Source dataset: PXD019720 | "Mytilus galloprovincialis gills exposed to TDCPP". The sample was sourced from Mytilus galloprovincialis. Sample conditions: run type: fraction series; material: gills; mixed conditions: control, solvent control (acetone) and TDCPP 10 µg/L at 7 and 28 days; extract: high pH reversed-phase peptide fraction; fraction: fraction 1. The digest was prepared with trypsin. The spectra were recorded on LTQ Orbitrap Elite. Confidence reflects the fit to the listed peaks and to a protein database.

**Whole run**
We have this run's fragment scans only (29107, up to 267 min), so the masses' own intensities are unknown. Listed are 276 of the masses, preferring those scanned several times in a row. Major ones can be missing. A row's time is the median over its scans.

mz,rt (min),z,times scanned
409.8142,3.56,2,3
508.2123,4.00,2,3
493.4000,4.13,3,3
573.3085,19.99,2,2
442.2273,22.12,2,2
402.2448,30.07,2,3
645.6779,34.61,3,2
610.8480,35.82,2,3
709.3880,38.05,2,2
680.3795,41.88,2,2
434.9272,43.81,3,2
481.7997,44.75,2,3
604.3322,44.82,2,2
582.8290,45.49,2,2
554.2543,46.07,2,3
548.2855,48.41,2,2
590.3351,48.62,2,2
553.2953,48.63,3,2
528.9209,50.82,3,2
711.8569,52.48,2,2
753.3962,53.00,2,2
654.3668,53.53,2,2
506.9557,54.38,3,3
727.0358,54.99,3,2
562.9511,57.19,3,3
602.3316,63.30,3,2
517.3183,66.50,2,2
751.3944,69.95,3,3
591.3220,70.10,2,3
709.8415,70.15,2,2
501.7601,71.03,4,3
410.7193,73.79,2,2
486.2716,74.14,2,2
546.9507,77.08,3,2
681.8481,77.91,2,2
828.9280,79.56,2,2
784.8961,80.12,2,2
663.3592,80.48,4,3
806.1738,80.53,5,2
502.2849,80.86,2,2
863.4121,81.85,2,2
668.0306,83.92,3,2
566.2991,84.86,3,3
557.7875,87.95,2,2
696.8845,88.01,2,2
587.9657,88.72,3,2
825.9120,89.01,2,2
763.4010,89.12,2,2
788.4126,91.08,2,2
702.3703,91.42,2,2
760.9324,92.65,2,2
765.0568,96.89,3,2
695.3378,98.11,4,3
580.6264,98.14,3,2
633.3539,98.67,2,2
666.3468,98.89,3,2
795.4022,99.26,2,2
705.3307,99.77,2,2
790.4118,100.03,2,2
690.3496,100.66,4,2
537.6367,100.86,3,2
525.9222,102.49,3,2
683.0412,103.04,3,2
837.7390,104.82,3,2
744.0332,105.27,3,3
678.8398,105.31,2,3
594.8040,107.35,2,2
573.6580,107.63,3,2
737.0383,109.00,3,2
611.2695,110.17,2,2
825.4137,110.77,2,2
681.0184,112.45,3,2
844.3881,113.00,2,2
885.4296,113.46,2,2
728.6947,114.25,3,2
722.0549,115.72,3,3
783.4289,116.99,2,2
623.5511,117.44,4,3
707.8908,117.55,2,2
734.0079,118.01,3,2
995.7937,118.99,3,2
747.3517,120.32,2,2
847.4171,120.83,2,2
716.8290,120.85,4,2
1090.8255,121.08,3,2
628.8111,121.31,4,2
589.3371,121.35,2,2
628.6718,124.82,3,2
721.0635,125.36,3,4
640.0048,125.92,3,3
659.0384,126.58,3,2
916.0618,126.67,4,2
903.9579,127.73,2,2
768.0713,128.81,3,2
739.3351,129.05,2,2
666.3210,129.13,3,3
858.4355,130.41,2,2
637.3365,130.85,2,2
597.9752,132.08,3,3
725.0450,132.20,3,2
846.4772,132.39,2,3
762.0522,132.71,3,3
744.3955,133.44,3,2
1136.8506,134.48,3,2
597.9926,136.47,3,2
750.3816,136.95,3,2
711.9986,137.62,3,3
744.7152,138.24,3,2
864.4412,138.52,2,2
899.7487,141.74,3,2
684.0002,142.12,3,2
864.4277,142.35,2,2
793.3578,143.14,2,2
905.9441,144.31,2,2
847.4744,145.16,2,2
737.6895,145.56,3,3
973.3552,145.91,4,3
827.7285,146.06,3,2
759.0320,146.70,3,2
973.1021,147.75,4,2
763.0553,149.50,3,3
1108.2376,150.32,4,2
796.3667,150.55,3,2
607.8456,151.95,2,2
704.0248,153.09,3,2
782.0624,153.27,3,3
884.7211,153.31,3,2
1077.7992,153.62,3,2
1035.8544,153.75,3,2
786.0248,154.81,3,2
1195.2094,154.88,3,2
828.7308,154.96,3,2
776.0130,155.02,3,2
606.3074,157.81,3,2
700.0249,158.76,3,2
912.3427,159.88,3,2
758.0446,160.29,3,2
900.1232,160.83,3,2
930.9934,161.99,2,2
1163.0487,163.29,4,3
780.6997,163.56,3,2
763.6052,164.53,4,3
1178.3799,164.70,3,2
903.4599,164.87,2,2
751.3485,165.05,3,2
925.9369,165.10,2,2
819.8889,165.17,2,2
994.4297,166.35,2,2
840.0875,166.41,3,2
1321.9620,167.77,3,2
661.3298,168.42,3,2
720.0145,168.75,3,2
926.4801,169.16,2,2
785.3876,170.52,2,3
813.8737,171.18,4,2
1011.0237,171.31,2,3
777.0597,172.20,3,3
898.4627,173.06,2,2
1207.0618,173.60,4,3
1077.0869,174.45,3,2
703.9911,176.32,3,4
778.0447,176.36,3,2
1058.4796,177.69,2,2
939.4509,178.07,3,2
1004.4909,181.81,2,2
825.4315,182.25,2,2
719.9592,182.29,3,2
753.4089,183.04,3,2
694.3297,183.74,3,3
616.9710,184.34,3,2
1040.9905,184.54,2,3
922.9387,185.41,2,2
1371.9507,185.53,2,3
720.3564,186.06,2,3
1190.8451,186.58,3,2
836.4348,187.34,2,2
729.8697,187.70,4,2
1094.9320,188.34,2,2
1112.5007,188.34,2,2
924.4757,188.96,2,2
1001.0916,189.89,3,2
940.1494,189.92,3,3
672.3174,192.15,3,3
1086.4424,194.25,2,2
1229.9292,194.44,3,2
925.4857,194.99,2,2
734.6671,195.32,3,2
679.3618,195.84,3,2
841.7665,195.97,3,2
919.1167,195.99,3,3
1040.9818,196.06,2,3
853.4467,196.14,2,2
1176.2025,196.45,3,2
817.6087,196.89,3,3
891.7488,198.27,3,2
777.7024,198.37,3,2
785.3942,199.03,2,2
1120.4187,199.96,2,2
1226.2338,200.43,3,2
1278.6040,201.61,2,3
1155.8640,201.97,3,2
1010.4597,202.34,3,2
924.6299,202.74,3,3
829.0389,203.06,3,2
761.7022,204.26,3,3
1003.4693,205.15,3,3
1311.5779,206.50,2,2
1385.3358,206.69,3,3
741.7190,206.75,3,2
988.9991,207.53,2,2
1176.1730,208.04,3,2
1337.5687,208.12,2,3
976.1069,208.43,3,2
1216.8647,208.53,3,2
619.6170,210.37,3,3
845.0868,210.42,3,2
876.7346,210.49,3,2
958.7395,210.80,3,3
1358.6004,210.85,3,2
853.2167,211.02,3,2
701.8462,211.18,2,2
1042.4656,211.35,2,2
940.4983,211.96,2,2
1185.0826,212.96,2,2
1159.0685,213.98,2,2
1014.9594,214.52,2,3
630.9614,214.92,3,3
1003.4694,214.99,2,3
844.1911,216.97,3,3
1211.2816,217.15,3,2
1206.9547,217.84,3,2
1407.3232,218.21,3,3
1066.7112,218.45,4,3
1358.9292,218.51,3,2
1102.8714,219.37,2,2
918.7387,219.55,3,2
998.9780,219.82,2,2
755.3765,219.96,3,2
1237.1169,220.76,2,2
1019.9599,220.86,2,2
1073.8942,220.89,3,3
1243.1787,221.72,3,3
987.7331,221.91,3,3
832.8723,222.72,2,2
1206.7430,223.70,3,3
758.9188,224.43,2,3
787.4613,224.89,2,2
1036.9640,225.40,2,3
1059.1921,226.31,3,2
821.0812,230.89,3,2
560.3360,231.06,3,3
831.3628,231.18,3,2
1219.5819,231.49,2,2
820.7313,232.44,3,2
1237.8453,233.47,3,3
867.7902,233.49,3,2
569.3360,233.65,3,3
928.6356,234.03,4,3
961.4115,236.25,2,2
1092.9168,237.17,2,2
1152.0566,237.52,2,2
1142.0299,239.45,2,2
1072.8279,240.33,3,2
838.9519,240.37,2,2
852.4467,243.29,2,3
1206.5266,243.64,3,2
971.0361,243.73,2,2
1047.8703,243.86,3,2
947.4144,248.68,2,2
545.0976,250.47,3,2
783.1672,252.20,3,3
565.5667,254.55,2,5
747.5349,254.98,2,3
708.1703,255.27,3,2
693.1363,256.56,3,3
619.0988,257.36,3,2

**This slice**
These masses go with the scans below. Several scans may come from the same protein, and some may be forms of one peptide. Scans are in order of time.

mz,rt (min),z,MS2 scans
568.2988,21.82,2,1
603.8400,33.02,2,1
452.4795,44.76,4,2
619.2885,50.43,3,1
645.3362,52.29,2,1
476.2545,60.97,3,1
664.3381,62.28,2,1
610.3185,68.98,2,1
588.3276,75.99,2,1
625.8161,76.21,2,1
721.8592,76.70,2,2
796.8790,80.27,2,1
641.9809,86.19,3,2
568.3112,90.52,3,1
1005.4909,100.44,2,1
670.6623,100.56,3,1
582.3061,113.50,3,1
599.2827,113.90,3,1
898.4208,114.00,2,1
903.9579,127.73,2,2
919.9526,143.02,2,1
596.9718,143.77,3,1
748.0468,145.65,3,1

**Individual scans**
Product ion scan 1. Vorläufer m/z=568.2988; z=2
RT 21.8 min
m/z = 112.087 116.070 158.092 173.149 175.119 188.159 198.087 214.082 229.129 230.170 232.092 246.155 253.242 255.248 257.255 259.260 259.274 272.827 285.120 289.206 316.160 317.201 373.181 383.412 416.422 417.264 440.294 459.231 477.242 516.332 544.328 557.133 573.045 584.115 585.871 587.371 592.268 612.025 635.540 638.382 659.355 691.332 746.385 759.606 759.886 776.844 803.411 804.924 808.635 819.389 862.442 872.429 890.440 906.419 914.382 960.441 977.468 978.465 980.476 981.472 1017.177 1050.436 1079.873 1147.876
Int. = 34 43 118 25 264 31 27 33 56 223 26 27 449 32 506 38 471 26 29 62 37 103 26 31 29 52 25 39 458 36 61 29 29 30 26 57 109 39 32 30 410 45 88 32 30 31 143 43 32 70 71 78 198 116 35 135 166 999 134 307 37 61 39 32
Candidate: (+229.16)-SQVDSGSAR (confident)
Interpreted peaks: 112.09 [immonium R-NH3], 158.09 [y1-NH3], 175.12 [y1], 214.08 [internal SGS-H2O], 229.13 [y2-NH3], 230.17 [tag ion], 232.09 [internal SGS], 246.16 [y2], 289.21 [a1], 316.16 [y3-NH3], 317.20 [b1], 373.18 [y4-NH3], 417.26 [a2], 459.23 [y5-H2O], 477.24 [y5], 516.33 [a3], 544.33 [b3], 592.27 [y6], 659.36 [b4], 691.33 [y7], 746.39 [b5], 803.41 [b6], 819.39 [y8], 862.44 [a7], 872.43 [b7-H2O], 890.44 [b7]

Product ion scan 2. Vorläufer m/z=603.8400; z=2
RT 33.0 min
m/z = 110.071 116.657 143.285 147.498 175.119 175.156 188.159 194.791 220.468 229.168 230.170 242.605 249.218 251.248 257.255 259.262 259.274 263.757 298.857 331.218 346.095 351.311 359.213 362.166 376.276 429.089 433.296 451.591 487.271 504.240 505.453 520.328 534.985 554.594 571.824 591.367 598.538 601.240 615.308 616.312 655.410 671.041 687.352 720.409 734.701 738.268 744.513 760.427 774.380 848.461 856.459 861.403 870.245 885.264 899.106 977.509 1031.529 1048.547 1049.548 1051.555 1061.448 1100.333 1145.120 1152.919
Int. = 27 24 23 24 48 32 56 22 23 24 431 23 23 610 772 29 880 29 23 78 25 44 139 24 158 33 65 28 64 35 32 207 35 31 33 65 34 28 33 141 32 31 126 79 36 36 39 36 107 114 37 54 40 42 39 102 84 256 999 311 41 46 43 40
Candidate: (+229.16)-EQEASGK(+229.16) (confident)
Interpreted peaks: 230.17 [tag ion], 331.22 [a1], 359.21 [b1], 376.28 [y1], 433.30 [y2], 487.27 [b2], 520.33 [y3], 591.37 [y4], 616.31 [b3], 687.35 [b4], 720.41 [y5], 774.38 [b5], 848.46 [y6]

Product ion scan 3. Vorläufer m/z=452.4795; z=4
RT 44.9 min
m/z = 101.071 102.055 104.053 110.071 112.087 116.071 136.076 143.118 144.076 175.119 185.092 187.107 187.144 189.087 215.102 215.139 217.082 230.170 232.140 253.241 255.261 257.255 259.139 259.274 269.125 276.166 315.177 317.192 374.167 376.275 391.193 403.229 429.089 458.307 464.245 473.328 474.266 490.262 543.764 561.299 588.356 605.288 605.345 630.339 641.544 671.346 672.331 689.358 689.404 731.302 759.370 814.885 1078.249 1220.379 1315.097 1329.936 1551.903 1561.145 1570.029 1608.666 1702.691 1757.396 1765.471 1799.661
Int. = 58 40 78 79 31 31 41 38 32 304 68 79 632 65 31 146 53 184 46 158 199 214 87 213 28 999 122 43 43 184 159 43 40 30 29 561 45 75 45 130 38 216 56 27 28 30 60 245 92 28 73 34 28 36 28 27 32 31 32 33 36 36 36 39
Candidate: (+229.16)-REDRGEMVDVDTR (confident)
Interpreted peaks: 102.06 [immonium E], 104.05 [immonium M], 112.09 [immonium R-NH3], 175.12 [y1], 230.17 [tag ion], 259.14 [y2-NH3], 276.17 [y2], 374.17 [y3-NH3], 391.19 [y3], 490.26 [y4], 543.76 [b7-NH3²⁺], 605.29 [y5], 630.34 [b3]

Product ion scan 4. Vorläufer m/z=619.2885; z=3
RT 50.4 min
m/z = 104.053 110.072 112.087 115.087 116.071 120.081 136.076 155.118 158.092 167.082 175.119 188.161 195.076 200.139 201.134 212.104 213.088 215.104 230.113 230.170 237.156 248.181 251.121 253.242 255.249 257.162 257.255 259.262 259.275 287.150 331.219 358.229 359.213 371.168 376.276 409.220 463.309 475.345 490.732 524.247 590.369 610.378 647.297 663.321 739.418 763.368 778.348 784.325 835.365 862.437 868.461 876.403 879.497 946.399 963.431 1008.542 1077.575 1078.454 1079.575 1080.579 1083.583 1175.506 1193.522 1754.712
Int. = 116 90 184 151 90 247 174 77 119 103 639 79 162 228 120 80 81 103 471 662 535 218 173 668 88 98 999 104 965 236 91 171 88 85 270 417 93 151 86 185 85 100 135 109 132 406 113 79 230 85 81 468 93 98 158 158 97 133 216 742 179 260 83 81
Candidate: TQMFRPDQGDRDYAR (fairly confident)
Interpreted peaks: 104.05 [immonium M], 112.09 [immonium R-NH3], 120.08 [immonium F], 136.08 [immonium Y], 158.09 [y1-NH3], 175.12 [y1], 212.10 [b2-H2O], 213.09 [b2-NH3], 230.11 [b2], 409.22 [y3], 490.73 [y8²⁺], 524.25 [y4], 647.30 [b5-NH3], 663.32 [y5-NH3], 778.35 [y6-NH3], 835.37 [y7-NH3], 876.40 [b7], 963.43 [y8-NH3], 1078.45 [y9-NH3], 1175.51 [y10-NH3]

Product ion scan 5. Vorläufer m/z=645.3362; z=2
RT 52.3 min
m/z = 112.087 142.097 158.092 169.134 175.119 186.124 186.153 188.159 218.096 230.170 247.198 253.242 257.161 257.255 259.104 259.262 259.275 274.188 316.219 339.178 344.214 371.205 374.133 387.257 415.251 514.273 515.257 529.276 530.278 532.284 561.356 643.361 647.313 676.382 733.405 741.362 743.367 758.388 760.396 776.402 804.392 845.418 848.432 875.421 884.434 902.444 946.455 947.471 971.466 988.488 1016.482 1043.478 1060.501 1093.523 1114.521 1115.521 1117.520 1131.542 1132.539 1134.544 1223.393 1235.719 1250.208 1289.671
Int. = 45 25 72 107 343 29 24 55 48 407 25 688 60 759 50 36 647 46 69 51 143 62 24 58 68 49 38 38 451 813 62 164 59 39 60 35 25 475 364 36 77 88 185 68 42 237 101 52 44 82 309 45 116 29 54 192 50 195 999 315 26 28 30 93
Candidate: (+229.16)-NADLDSGNVR (tentative); else (+229.16)-NADIDSGNVR (tentative)
Leucine and isoleucine cannot be told apart here.
Interpreted peaks for the leading candidate: 112.09 [immonium R-NH3], 158.09 [y1-NH3], 175.12 [y1], 230.17 [tag ion], 257.16 [y2-NH3], 259.10 [internal SGN], 274.19 [y2], 316.22 [a1], 344.21 [b1], 371.21 [y3-NH3], 374.13 [internal DSGN], 387.26 [a2], 415.25 [b2], 514.27 [y5-H2O], 515.26 [y5-NH3], 530.28 [b3], 532.28 [y5], 643.36 [b4], 647.31 [y6], 741.36 [b5-NH3], 743.37 [y7-NH3], 758.39 [b5], 760.40 [y7], 845.42 [b6], 875.42 [y8], 884.43 [b7-H2O], 902.44 [b7], 946.46 [y9], 988.49 [a8], 1016.48 [b8], 1289.67 [precursor]

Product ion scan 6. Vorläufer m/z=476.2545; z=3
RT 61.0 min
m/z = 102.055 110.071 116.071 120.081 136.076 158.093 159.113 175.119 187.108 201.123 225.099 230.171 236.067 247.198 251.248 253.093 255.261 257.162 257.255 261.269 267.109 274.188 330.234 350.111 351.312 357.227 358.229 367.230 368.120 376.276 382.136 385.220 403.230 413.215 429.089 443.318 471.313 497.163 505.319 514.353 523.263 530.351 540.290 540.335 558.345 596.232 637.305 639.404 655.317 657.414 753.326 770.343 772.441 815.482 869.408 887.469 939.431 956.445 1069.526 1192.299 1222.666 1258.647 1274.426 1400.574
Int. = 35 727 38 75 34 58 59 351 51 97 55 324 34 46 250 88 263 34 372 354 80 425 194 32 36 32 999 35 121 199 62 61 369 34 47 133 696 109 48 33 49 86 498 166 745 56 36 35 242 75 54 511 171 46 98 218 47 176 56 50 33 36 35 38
Candidate: (+229.16)-QLSVDDHEVR (confident)
Interpreted peaks: 102.06 [immonium E], 110.07 [immonium H], 158.09 [y1-NH3], 159.11 [internal SV-CO], 175.12 [y1], 187.11 [internal SV], 201.12 [internal LS], 225.10 [internal DH-CO], 230.17 [tag ion], 253.09 [internal DH], 257.16 [y2-NH3], 267.11 [internal HE], 274.19 [y2], 330.23 [a1], 358.23 [b1], 368.12 [internal DDH], 382.14 [internal DHE], 385.22 [y3-H2O], 403.23 [y3], 443.32 [a2], 471.31 [b2], 497.16 [internal DDHE], 523.26 [y4-NH3], 530.35 [a3], 540.29 [y4], 540.34 [b3-H2O], 558.35 [b3], 637.31 [y5-H2O], 639.40 [b4-H2O], 655.32 [y5], 657.41 [b4], 770.34 [y6], 772.44 [b5], 869.41 [y7], 887.47 [b6], 956.45 [y8], 1069.53 [y9]

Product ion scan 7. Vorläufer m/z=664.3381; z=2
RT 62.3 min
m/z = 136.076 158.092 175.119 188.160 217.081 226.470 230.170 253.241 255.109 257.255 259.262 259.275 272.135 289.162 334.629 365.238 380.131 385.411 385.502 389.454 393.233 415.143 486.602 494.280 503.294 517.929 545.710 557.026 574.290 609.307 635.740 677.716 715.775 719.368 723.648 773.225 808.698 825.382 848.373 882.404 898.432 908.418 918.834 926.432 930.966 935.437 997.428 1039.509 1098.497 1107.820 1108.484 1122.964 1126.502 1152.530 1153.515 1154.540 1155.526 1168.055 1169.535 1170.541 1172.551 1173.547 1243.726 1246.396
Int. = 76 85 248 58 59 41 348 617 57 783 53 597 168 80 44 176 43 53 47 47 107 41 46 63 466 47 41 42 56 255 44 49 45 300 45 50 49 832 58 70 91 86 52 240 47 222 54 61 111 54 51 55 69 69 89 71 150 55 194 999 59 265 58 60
Candidate: (+229.16)-YTDTDTINR (confident)
Interpreted peaks: 136.08 [immonium Y], 158.09 [y1-NH3], 175.12 [y1], 230.17 [tag ion], 272.14 [y2-NH3], 289.16 [y2], 365.24 [a1], 393.23 [b1], 494.28 [b2], 503.29 [y4], 609.31 [b3], 719.37 [y6], 825.38 [b5], 898.43 [a6], 908.42 [b6-H2O], 926.43 [b6], 935.44 [y8], 1039.51 [b7]

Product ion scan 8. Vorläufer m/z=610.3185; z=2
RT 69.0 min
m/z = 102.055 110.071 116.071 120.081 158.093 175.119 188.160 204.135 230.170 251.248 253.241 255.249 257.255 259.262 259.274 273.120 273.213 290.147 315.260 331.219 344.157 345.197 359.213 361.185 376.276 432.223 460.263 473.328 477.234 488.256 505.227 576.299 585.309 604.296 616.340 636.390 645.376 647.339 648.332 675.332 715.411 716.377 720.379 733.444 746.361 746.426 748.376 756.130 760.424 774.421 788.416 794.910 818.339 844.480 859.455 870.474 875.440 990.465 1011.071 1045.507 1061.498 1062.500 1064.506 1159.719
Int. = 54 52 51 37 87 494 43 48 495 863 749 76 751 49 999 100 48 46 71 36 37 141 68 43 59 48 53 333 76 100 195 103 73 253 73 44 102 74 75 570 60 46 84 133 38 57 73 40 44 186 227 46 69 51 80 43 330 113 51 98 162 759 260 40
Candidate: (+229.16)-DC(+57.02)VAIAADR (confident)
Interpreted peaks: 158.09 [y1-NH3], 175.12 [y1], 230.17 [tag ion], 273.12 [y2-NH3], 290.15 [y2], 344.16 [y3-NH3], 345.20 [b1], 361.19 [y3], 432.22 [y4], 477.23 [a2], 505.23 [b2], 576.30 [a3], 604.30 [b3], 616.34 [y6], 647.34 [a4], 675.33 [b4], 715.41 [y7], 760.42 [a5], 788.42 [b5], 859.46 [b6], 875.44 [y8], 1045.51 [b8]

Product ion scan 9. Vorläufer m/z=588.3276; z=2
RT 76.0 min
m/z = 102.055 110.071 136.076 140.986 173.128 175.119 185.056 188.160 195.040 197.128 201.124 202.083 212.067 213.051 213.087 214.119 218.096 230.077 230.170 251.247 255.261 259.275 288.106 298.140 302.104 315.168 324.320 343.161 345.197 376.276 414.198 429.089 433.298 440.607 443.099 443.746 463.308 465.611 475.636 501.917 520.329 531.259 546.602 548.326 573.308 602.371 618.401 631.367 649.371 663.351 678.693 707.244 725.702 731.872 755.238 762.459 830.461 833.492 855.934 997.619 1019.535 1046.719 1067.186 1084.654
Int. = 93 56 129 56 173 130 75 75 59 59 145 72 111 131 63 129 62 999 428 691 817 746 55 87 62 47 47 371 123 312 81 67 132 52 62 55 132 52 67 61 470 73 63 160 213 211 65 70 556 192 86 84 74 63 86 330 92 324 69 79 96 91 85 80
Candidate: DNLAIEGSK(+229.16) (confident)
Interpreted peaks: 102.06 [immonium E], 202.08 [a2], 212.07 [b2-H2O], 213.05 [b2-NH3], 230.08 [b2], 230.17 [tag ion], 315.17 [a3], 343.16 [b3], 376.28 [y1], 414.20 [b4], 463.31 [y2], 520.33 [y3], 631.37 [y4-H2O], 649.37 [y4], 762.46 [y5], 833.49 [y6]

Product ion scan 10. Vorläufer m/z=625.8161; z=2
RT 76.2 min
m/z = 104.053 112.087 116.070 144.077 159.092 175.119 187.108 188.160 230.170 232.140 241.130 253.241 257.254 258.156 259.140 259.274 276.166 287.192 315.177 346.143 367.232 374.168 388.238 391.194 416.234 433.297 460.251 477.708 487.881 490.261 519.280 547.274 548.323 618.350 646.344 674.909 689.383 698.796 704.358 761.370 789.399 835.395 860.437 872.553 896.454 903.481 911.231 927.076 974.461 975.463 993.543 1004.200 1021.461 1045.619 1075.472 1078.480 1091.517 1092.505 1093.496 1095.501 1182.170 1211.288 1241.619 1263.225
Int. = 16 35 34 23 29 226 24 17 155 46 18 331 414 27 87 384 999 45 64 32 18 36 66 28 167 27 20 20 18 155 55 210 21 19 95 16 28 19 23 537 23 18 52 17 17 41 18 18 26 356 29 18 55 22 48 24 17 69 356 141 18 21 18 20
Against scan 3, the neutral mass is about 556.27 Da lighter. The peaks in common include scan 3's y1, y2, y3 and y4.
Candidate: (+229.16)-GEMVDVDTR (confident)
Interpreted peaks: 104.05 [immonium M], 112.09 [immonium R-NH3], 175.12 [y1], 230.17 [tag ion], 258.16 [y2-H2O], 259.14 [y2-NH3], 276.17 [y2], 287.19 [b1], 346.14 [internal MVD], 374.17 [y3-NH3], 388.24 [a2], 391.19 [y3], 416.23 [b2], 490.26 [y4], 519.28 [a3], 547.27 [b3], 618.35 [a4], 646.34 [b4], 704.36 [y6], 761.37 [b5], 835.40 [y7], 860.44 [b6], 975.46 [b7]

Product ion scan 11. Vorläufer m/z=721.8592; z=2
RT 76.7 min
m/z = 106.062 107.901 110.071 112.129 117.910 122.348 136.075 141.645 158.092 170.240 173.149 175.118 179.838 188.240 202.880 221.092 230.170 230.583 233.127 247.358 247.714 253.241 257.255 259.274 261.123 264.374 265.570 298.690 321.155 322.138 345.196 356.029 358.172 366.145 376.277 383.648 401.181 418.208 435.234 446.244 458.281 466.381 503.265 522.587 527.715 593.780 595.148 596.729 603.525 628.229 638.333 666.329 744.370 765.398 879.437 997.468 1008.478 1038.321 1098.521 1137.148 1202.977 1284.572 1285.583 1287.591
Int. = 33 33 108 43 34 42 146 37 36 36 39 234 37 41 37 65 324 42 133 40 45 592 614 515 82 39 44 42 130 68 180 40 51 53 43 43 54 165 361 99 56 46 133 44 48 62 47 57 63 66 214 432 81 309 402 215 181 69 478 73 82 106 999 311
Candidate: (+229.16)-DTGYVNEPYR (confident)
Interpreted peaks: 136.08 [immonium Y], 158.09 [y1-NH3], 175.12 [y1], 230.17 [tag ion], 321.16 [y2-NH3], 322.14 [internal TGY], 345.20 [b1], 418.21 [y3-NH3], 435.23 [y3], 446.24 [b2], 503.27 [b3], 638.33 [a4], 666.33 [b4], 765.40 [b5], 879.44 [b6], 997.47 [y8], 1008.48 [b7], 1098.52 [y9]

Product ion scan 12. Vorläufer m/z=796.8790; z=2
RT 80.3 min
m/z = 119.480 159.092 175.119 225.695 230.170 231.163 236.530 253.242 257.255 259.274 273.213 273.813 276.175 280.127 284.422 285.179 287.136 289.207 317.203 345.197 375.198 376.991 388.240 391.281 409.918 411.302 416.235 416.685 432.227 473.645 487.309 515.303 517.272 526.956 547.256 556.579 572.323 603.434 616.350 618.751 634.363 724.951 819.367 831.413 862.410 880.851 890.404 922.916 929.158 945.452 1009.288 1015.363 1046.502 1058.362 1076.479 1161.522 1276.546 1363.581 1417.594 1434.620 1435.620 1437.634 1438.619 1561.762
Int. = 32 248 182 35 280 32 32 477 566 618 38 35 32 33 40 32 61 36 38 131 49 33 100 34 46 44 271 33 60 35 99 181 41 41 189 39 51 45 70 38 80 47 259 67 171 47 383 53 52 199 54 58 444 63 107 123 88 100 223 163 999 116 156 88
Candidate: (+229.16)-SDDTNGAWAAAER (confident)
Interpreted peaks: 159.09 [immonium W], 175.12 [y1], 230.17 [tag ion], 287.14 [y2-NH3], 289.21 [a1], 317.20 [b1], 375.20 [y3], 432.23 [b2], 517.27 [y5], 547.26 [b3], 819.37 [b6], 831.41 [y8], 862.41 [a7], 890.40 [b7], 945.45 [y9], 1046.50 [y10], 1076.48 [b8], 1161.52 [y11], 1276.55 [y12]

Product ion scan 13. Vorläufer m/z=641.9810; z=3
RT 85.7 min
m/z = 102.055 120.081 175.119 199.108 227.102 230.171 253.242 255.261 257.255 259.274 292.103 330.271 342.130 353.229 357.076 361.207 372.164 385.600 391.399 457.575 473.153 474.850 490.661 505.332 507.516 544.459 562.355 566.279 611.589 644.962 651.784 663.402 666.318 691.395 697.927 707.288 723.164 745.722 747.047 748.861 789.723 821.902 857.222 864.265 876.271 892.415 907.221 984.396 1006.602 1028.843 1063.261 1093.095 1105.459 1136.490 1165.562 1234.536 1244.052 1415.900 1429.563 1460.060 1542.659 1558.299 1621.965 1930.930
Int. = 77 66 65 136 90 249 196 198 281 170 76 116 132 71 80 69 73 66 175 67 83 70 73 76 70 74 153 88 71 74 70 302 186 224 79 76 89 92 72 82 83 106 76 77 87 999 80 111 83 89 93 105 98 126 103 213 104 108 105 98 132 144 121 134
Candidate: K(+229.16)FGEPEDPESEQFR (fairly confident)
Interpreted peaks: 102.06 [immonium E], 120.08 [immonium F], 175.12 [y1], 230.17 [tag ion], 330.27 [a1], 342.13 [internal PED], 505.33 [b2], 562.36 [b3], 663.40 [a4], 666.32 [y5], 691.40 [b4], 892.42 [y7], 1136.49 [y9]

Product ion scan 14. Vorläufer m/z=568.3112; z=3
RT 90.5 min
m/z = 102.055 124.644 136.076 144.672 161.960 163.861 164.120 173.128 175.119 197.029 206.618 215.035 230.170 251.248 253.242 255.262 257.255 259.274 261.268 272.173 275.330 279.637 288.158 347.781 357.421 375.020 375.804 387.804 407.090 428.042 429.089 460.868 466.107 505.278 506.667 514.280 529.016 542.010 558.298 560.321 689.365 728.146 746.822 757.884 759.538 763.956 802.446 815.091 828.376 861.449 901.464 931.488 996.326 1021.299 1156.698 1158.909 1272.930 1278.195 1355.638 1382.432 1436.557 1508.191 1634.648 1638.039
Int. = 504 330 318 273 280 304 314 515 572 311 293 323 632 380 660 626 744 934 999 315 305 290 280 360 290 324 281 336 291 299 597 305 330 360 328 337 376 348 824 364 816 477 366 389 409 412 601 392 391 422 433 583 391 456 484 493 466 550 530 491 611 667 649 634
Candidate: DK(+229.16)SELETIATNPR (confident)
Interpreted peaks: 102.06 [immonium E], 175.12 [y1], 230.17 [tag ion], 272.17 [y2], 558.30 [y5], 560.32 [b3], 689.37 [b4], 802.45 [b5], 901.46 [y8], 931.49 [b6]

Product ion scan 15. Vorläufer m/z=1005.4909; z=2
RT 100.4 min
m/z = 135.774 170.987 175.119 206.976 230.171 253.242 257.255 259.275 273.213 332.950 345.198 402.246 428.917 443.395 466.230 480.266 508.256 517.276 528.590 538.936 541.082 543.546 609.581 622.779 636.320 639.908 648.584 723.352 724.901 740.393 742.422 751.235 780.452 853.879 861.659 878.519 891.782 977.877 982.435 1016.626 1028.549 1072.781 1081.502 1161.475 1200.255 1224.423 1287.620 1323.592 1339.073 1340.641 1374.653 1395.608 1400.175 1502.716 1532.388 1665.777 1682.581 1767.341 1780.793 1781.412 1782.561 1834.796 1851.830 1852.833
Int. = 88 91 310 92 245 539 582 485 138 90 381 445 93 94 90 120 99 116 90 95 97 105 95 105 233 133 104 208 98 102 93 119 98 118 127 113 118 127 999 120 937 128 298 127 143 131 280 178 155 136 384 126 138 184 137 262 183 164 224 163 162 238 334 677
Candidate: (+229.16)-DYQSSGDVQNAVDQVR (confident)
Interpreted peaks: 175.12 [y1], 230.17 [tag ion], 345.20 [b1], 402.25 [y3], 480.27 [a2], 508.26 [b2], 517.28 [y4], 636.32 [b3], 723.35 [b4], 982.44 [b7], 1028.55 [y9], 1081.50 [b8], 1287.62 [y12], 1323.59 [b10], 1374.65 [y13], 1502.72 [y14], 1665.78 [y15]

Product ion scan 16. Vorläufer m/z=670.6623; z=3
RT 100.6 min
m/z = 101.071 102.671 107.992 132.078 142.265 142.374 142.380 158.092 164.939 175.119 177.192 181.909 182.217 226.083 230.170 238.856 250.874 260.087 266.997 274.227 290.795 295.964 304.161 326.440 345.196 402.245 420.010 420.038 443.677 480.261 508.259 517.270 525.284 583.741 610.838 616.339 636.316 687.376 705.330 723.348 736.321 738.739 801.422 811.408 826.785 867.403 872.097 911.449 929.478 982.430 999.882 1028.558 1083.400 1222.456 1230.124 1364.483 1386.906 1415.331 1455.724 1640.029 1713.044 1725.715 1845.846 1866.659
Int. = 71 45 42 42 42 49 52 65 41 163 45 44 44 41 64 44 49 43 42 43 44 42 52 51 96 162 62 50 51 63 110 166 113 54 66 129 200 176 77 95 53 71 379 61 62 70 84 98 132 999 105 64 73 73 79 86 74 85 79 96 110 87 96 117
Same neutral mass as scan 15, in a different charge state and at about the same time. The peaks in common include scan 15's b1, b2, b3, b4, b7, y1, y3 and y4.
Candidate: (+229.16)-DYQSSGDVQNAVDQVR (confident)
Interpreted peaks: 101.07 [immonium Q], 158.09 [y1-NH3], 175.12 [y1], 230.17 [tag ion], 260.09 [internal SGD], 345.20 [b1], 402.25 [y3], 480.26 [a2], 508.26 [b2], 517.27 [y4], 616.34 [y5], 636.32 [b3], 687.38 [y6], 723.35 [b4], 801.42 [y7], 867.40 [b6], 929.48 [y8], 982.43 [b7]

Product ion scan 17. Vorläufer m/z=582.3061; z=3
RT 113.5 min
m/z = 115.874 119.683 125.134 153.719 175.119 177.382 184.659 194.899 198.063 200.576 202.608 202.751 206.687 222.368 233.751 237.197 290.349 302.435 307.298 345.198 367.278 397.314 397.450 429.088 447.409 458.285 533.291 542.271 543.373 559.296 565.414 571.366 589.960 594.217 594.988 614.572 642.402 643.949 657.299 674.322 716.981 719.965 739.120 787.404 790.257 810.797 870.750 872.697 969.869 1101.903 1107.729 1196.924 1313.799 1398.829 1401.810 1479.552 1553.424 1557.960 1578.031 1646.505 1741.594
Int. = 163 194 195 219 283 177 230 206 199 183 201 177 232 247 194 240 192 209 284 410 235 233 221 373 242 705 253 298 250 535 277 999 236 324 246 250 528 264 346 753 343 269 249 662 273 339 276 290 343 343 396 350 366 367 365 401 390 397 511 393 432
Candidate: (+229.16)-DLLANSDIDNGNVR (confident)
Interpreted peaks: 175.12 [y1], 345.20 [b1], 458.29 [b2], 542.27 [y5-NH3], 543.37 [a3], 559.30 [y5], 571.37 [b3], 642.40 [b4], 657.30 [y6-NH3], 674.32 [y6], 787.40 [y7]

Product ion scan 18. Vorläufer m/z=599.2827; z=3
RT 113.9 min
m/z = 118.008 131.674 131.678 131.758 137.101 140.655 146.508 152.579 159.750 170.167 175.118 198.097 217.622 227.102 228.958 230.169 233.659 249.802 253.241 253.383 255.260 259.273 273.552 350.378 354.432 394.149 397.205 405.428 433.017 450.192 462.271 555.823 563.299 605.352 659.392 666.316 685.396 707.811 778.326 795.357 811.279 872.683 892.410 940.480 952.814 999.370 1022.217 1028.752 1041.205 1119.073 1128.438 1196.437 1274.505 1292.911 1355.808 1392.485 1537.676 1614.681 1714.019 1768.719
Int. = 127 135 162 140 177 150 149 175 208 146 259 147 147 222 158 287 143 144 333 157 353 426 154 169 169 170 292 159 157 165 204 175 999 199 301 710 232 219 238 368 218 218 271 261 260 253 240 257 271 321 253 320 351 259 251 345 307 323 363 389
Compared with scan 13, this peptide measures about 128.09 Da lighter. Recurring here: that scan's y1, y5 and y7. Moved by the same mass: scan 13's b4 to 563.30 (b3 here).
Candidate: (+229.16)-FGEPEDPESEQFR (fairly confident)
Interpreted peaks: 175.12 [y1], 230.17 [tag ion], 563.30 [b3], 666.32 [y5], 778.33 [y6-NH3], 795.36 [y6], 892.41 [y7]

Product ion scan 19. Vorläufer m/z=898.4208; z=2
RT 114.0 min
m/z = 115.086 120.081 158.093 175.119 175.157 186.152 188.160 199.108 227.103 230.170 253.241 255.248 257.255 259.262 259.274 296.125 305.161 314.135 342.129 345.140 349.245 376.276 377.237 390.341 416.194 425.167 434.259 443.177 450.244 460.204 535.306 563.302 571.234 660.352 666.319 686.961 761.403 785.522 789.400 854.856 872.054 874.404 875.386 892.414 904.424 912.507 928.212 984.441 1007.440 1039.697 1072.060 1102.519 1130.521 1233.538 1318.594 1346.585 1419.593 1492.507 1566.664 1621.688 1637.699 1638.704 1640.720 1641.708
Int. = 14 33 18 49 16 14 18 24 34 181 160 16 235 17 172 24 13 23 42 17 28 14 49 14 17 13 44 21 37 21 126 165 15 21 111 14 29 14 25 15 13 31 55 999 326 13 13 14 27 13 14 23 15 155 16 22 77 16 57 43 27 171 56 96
Same neutral mass as scan 18, at another charge and at about the same time. Recurring here: scan 18's b3, y1, y5 and y7.
Candidate: (+229.16)-FGEPEDPESEQFR (confident)
Interpreted peaks: 120.08 [immonium F], 158.09 [y1-NH3], 175.12 [y1], 199.11 [internal EP-CO], 227.10 [internal EP], 230.17 [tag ion], 296.13 [internal PES-H2O], 305.16 [y2-NH3], 314.14 [internal PES], 342.13 [internal PED], 345.14 [internal SEQ], 349.25 [a1], 377.24 [b1], 434.26 [b2], 443.18 [internal PESE], 450.24 [y3], 535.31 [a3], 563.30 [b3], 571.23 [internal PESEQ], 660.35 [b4], 666.32 [y5], 761.40 [a5], 789.40 [b5], 874.40 [y7-H2O], 875.39 [y7-NH3], 892.41 [y7], 904.42 [b6], 1007.44 [y8], 1102.52 [a8], 1130.52 [b8], 1233.54 [y10], 1318.59 [a10], 1346.59 [b10], 1419.59 [y12]

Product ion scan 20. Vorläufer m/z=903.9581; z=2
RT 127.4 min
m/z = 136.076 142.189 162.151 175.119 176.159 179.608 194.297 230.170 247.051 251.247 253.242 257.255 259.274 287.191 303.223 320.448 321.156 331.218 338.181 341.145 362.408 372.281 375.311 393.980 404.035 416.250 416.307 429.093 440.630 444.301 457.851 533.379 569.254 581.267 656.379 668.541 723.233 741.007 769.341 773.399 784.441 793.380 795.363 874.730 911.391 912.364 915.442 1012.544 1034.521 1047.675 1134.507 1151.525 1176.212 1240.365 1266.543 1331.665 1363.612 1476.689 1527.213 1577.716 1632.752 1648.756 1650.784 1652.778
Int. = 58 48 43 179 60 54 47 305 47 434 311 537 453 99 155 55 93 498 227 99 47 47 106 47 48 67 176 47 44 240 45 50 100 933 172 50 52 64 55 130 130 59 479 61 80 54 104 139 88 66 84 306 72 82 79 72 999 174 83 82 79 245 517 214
Candidate: (+229.16)-TLPDQLDVDGGEYR (confident)
Interpreted peaks: 136.08 [immonium Y], 175.12 [y1], 230.17 [tag ion], 303.22 [a1], 321.16 [y2-NH3], 331.22 [b1], 338.18 [y2], 341.15 [internal PDQ], 416.31 [a2], 444.30 [b2], 569.25 [internal PDQLD], 581.27 [y5], 656.38 [b4], 784.44 [b5], 795.36 [y7], 1012.54 [b7], 1134.51 [y10-NH3], 1151.53 [y10], 1266.54 [y11], 1363.61 [y12], 1476.69 [y13]

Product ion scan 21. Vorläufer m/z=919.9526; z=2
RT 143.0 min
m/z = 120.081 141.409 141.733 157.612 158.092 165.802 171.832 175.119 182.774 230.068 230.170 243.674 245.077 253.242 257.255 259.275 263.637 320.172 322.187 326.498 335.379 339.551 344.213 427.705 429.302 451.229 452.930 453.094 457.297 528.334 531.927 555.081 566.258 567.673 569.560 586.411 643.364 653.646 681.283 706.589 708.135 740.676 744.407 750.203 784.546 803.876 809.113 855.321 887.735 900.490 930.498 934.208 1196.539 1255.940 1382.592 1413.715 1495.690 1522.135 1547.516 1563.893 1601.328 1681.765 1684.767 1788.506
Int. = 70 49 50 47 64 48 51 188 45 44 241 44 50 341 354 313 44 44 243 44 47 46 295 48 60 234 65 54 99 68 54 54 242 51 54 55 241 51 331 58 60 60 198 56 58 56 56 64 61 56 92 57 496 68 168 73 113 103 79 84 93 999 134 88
Candidate: (+229.16)-NLADTVSIDDDEFR (confident)
Interpreted peaks: 120.08 [immonium F], 158.09 [y1-NH3], 175.12 [y1], 230.17 [tag ion], 245.08 [internal DE], 322.19 [y2], 344.21 [b1], 429.30 [a2], 451.23 [y3], 457.30 [b2], 528.33 [b3], 566.26 [y4], 643.36 [b4], 681.28 [y5], 744.41 [b5], 1196.54 [y10], 1495.69 [y13]

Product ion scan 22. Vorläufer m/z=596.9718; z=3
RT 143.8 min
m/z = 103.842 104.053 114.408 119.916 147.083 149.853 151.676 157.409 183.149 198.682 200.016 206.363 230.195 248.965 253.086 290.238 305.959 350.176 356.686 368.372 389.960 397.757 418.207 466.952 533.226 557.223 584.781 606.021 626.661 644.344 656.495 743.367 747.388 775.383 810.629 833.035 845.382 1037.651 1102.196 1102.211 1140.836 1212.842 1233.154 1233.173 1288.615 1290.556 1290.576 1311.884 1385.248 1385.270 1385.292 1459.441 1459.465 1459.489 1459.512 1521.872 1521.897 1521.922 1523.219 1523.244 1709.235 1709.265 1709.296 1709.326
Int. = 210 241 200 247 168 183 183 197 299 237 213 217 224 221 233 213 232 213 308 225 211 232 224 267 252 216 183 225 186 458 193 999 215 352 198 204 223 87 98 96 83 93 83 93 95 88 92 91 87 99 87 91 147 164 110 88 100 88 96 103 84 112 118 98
Candidate: (+229.16)-ELDGMASLPIDENR (fairly confident)
Interpreted peaks: 104.05 [immonium M], 418.21 [y3], 533.23 [y4], 644.34 [b4], 743.37 [y6], 747.39 [a5], 775.38 [b5]

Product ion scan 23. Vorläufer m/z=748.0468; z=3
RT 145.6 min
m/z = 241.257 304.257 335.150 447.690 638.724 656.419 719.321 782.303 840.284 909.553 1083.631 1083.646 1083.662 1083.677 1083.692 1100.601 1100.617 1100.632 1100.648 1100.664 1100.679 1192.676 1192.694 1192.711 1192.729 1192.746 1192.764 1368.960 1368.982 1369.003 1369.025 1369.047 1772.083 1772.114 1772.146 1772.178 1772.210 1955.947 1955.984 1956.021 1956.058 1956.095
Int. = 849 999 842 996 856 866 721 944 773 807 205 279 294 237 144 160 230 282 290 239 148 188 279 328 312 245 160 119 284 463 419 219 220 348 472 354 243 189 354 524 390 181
Candidate: (+229.16)-LALELNEPEEGVAPTDC(+57.02)R (tentative)
Interpreted peaks: 335.15 [y2], 656.42 [b4], 719.32 [y6]

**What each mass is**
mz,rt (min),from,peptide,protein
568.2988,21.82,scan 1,(+229.16)-SQVDSGSAR,"Collagen, type VI, alpha (A0A8B6H779)"
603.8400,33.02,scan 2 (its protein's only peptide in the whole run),(+229.16)-EQEASGK(+229.16),B3/B4 tRNA-binding domain-containing protein (A0A8B6ELQ2) (rests on one peptide)
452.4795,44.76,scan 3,(+229.16)-REDRGEMVDVDTR,"Collagen, type VI, alpha (A0A8B6H779)"
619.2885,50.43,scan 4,TQMFRPDQGDRDYAR,"Collagen, type VI, alpha (A0A8B6H779)"
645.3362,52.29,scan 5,(+229.16)-NADLDSGNVR (I or L uncertain),"Collagen, type VI, alpha (A0A8B6H779)"
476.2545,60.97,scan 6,(+229.16)-QLSVDDHEVR,"Collagen, type VI, alpha (A0A8B6H779)"
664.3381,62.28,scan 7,(+229.16)-YTDTDTINR,"Collagen, type VI, alpha (A0A8B6H779)"
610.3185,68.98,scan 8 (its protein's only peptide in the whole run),(+229.16)-DC(+57.02)VAIAADR,Proteasome subunit beta (A0A8B6BEW3) (rests on one peptide)
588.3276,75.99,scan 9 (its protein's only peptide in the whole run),DNLAIEGSK(+229.16),Myeloid leukemia factor 1 (A0A8B6BGN5) (rests on one peptide)
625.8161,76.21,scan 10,(+229.16)-GEMVDVDTR,"Collagen, type VI, alpha (A0A8B6H779)"
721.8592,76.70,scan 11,(+229.16)-DTGYVNEPYR,Uncharacterized protein (A0A3L5TT80)
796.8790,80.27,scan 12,(+229.16)-SDDTNGAWAAAER,"Collagen, type VI, alpha (A0A8B6H779)"
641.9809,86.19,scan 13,K(+229.16)FGEPEDPESEQFR,Heterogeneous nuclear ribonucleoprotein A1/A3 (A0A8B6D100)
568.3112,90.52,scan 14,DK(+229.16)SELETIATNPR,"Collagen, type VI, alpha (A0A8B6H779)"
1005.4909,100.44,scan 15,(+229.16)-DYQSSGDVQNAVDQVR,"Collagen, type VI, alpha (A0A8B6H779)"
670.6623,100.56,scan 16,(+229.16)-DYQSSGDVQNAVDQVR,"Collagen, type VI, alpha (A0A8B6H779)"
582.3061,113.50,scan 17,(+229.16)-DLLANSDIDNGNVR,"Collagen, type VI, alpha (A0A8B6H779)"
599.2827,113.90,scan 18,(+229.16)-FGEPEDPESEQFR,Heterogeneous nuclear ribonucleoprotein A1/A3 (A0A8B6D100)
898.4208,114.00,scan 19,(+229.16)-FGEPEDPESEQFR,Heterogeneous nuclear ribonucleoprotein A1/A3 (A0A8B6D100)
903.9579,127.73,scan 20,(+229.16)-TLPDQLDVDGGEYR,"Collagen, type VI, alpha (A0A8B6H779)"
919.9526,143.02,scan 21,(+229.16)-NLADTVSIDDDEFR,"Collagen, type VI, alpha (A0A8B6H779)"
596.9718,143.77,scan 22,(+229.16)-ELDGMASLPIDENR,"Collagen, type VI, alpha (A0A8B6H779)"
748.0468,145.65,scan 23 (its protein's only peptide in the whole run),(+229.16)-LALELNEPEEGVAPTDC(+57.02)R (only a guess),"Oxysterol-binding protein 1 (A0A8B6HD93), if the peptide is right (rests on one peptide)"

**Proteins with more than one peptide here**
- Scans 1, 3, 4, 5, 6, 7, 10, 12, 14, 15, 16, 17, 20, 21 and 22: 14 peptides of Collagen, type VI, alpha (MGAL_10B022863, A0A8B6H779). These scans cover residues 486-494, 1786-1798, 2022-2035, 2529-2538, 2717-2730, 2748-2763, 2780-2794, 3024-3036, 4110-4122, 4434-4447, 4722-4735, 5168-5177 and 5646-5654 of its 6443 residues.
- Scans 13, 18 and 19: 2 peptides of Heterogeneous nuclear ribonucleoprotein A1/A3 (MGAL_10B024018, A0A8B6D100). These scans cover residues 31-44 of its 311 residues.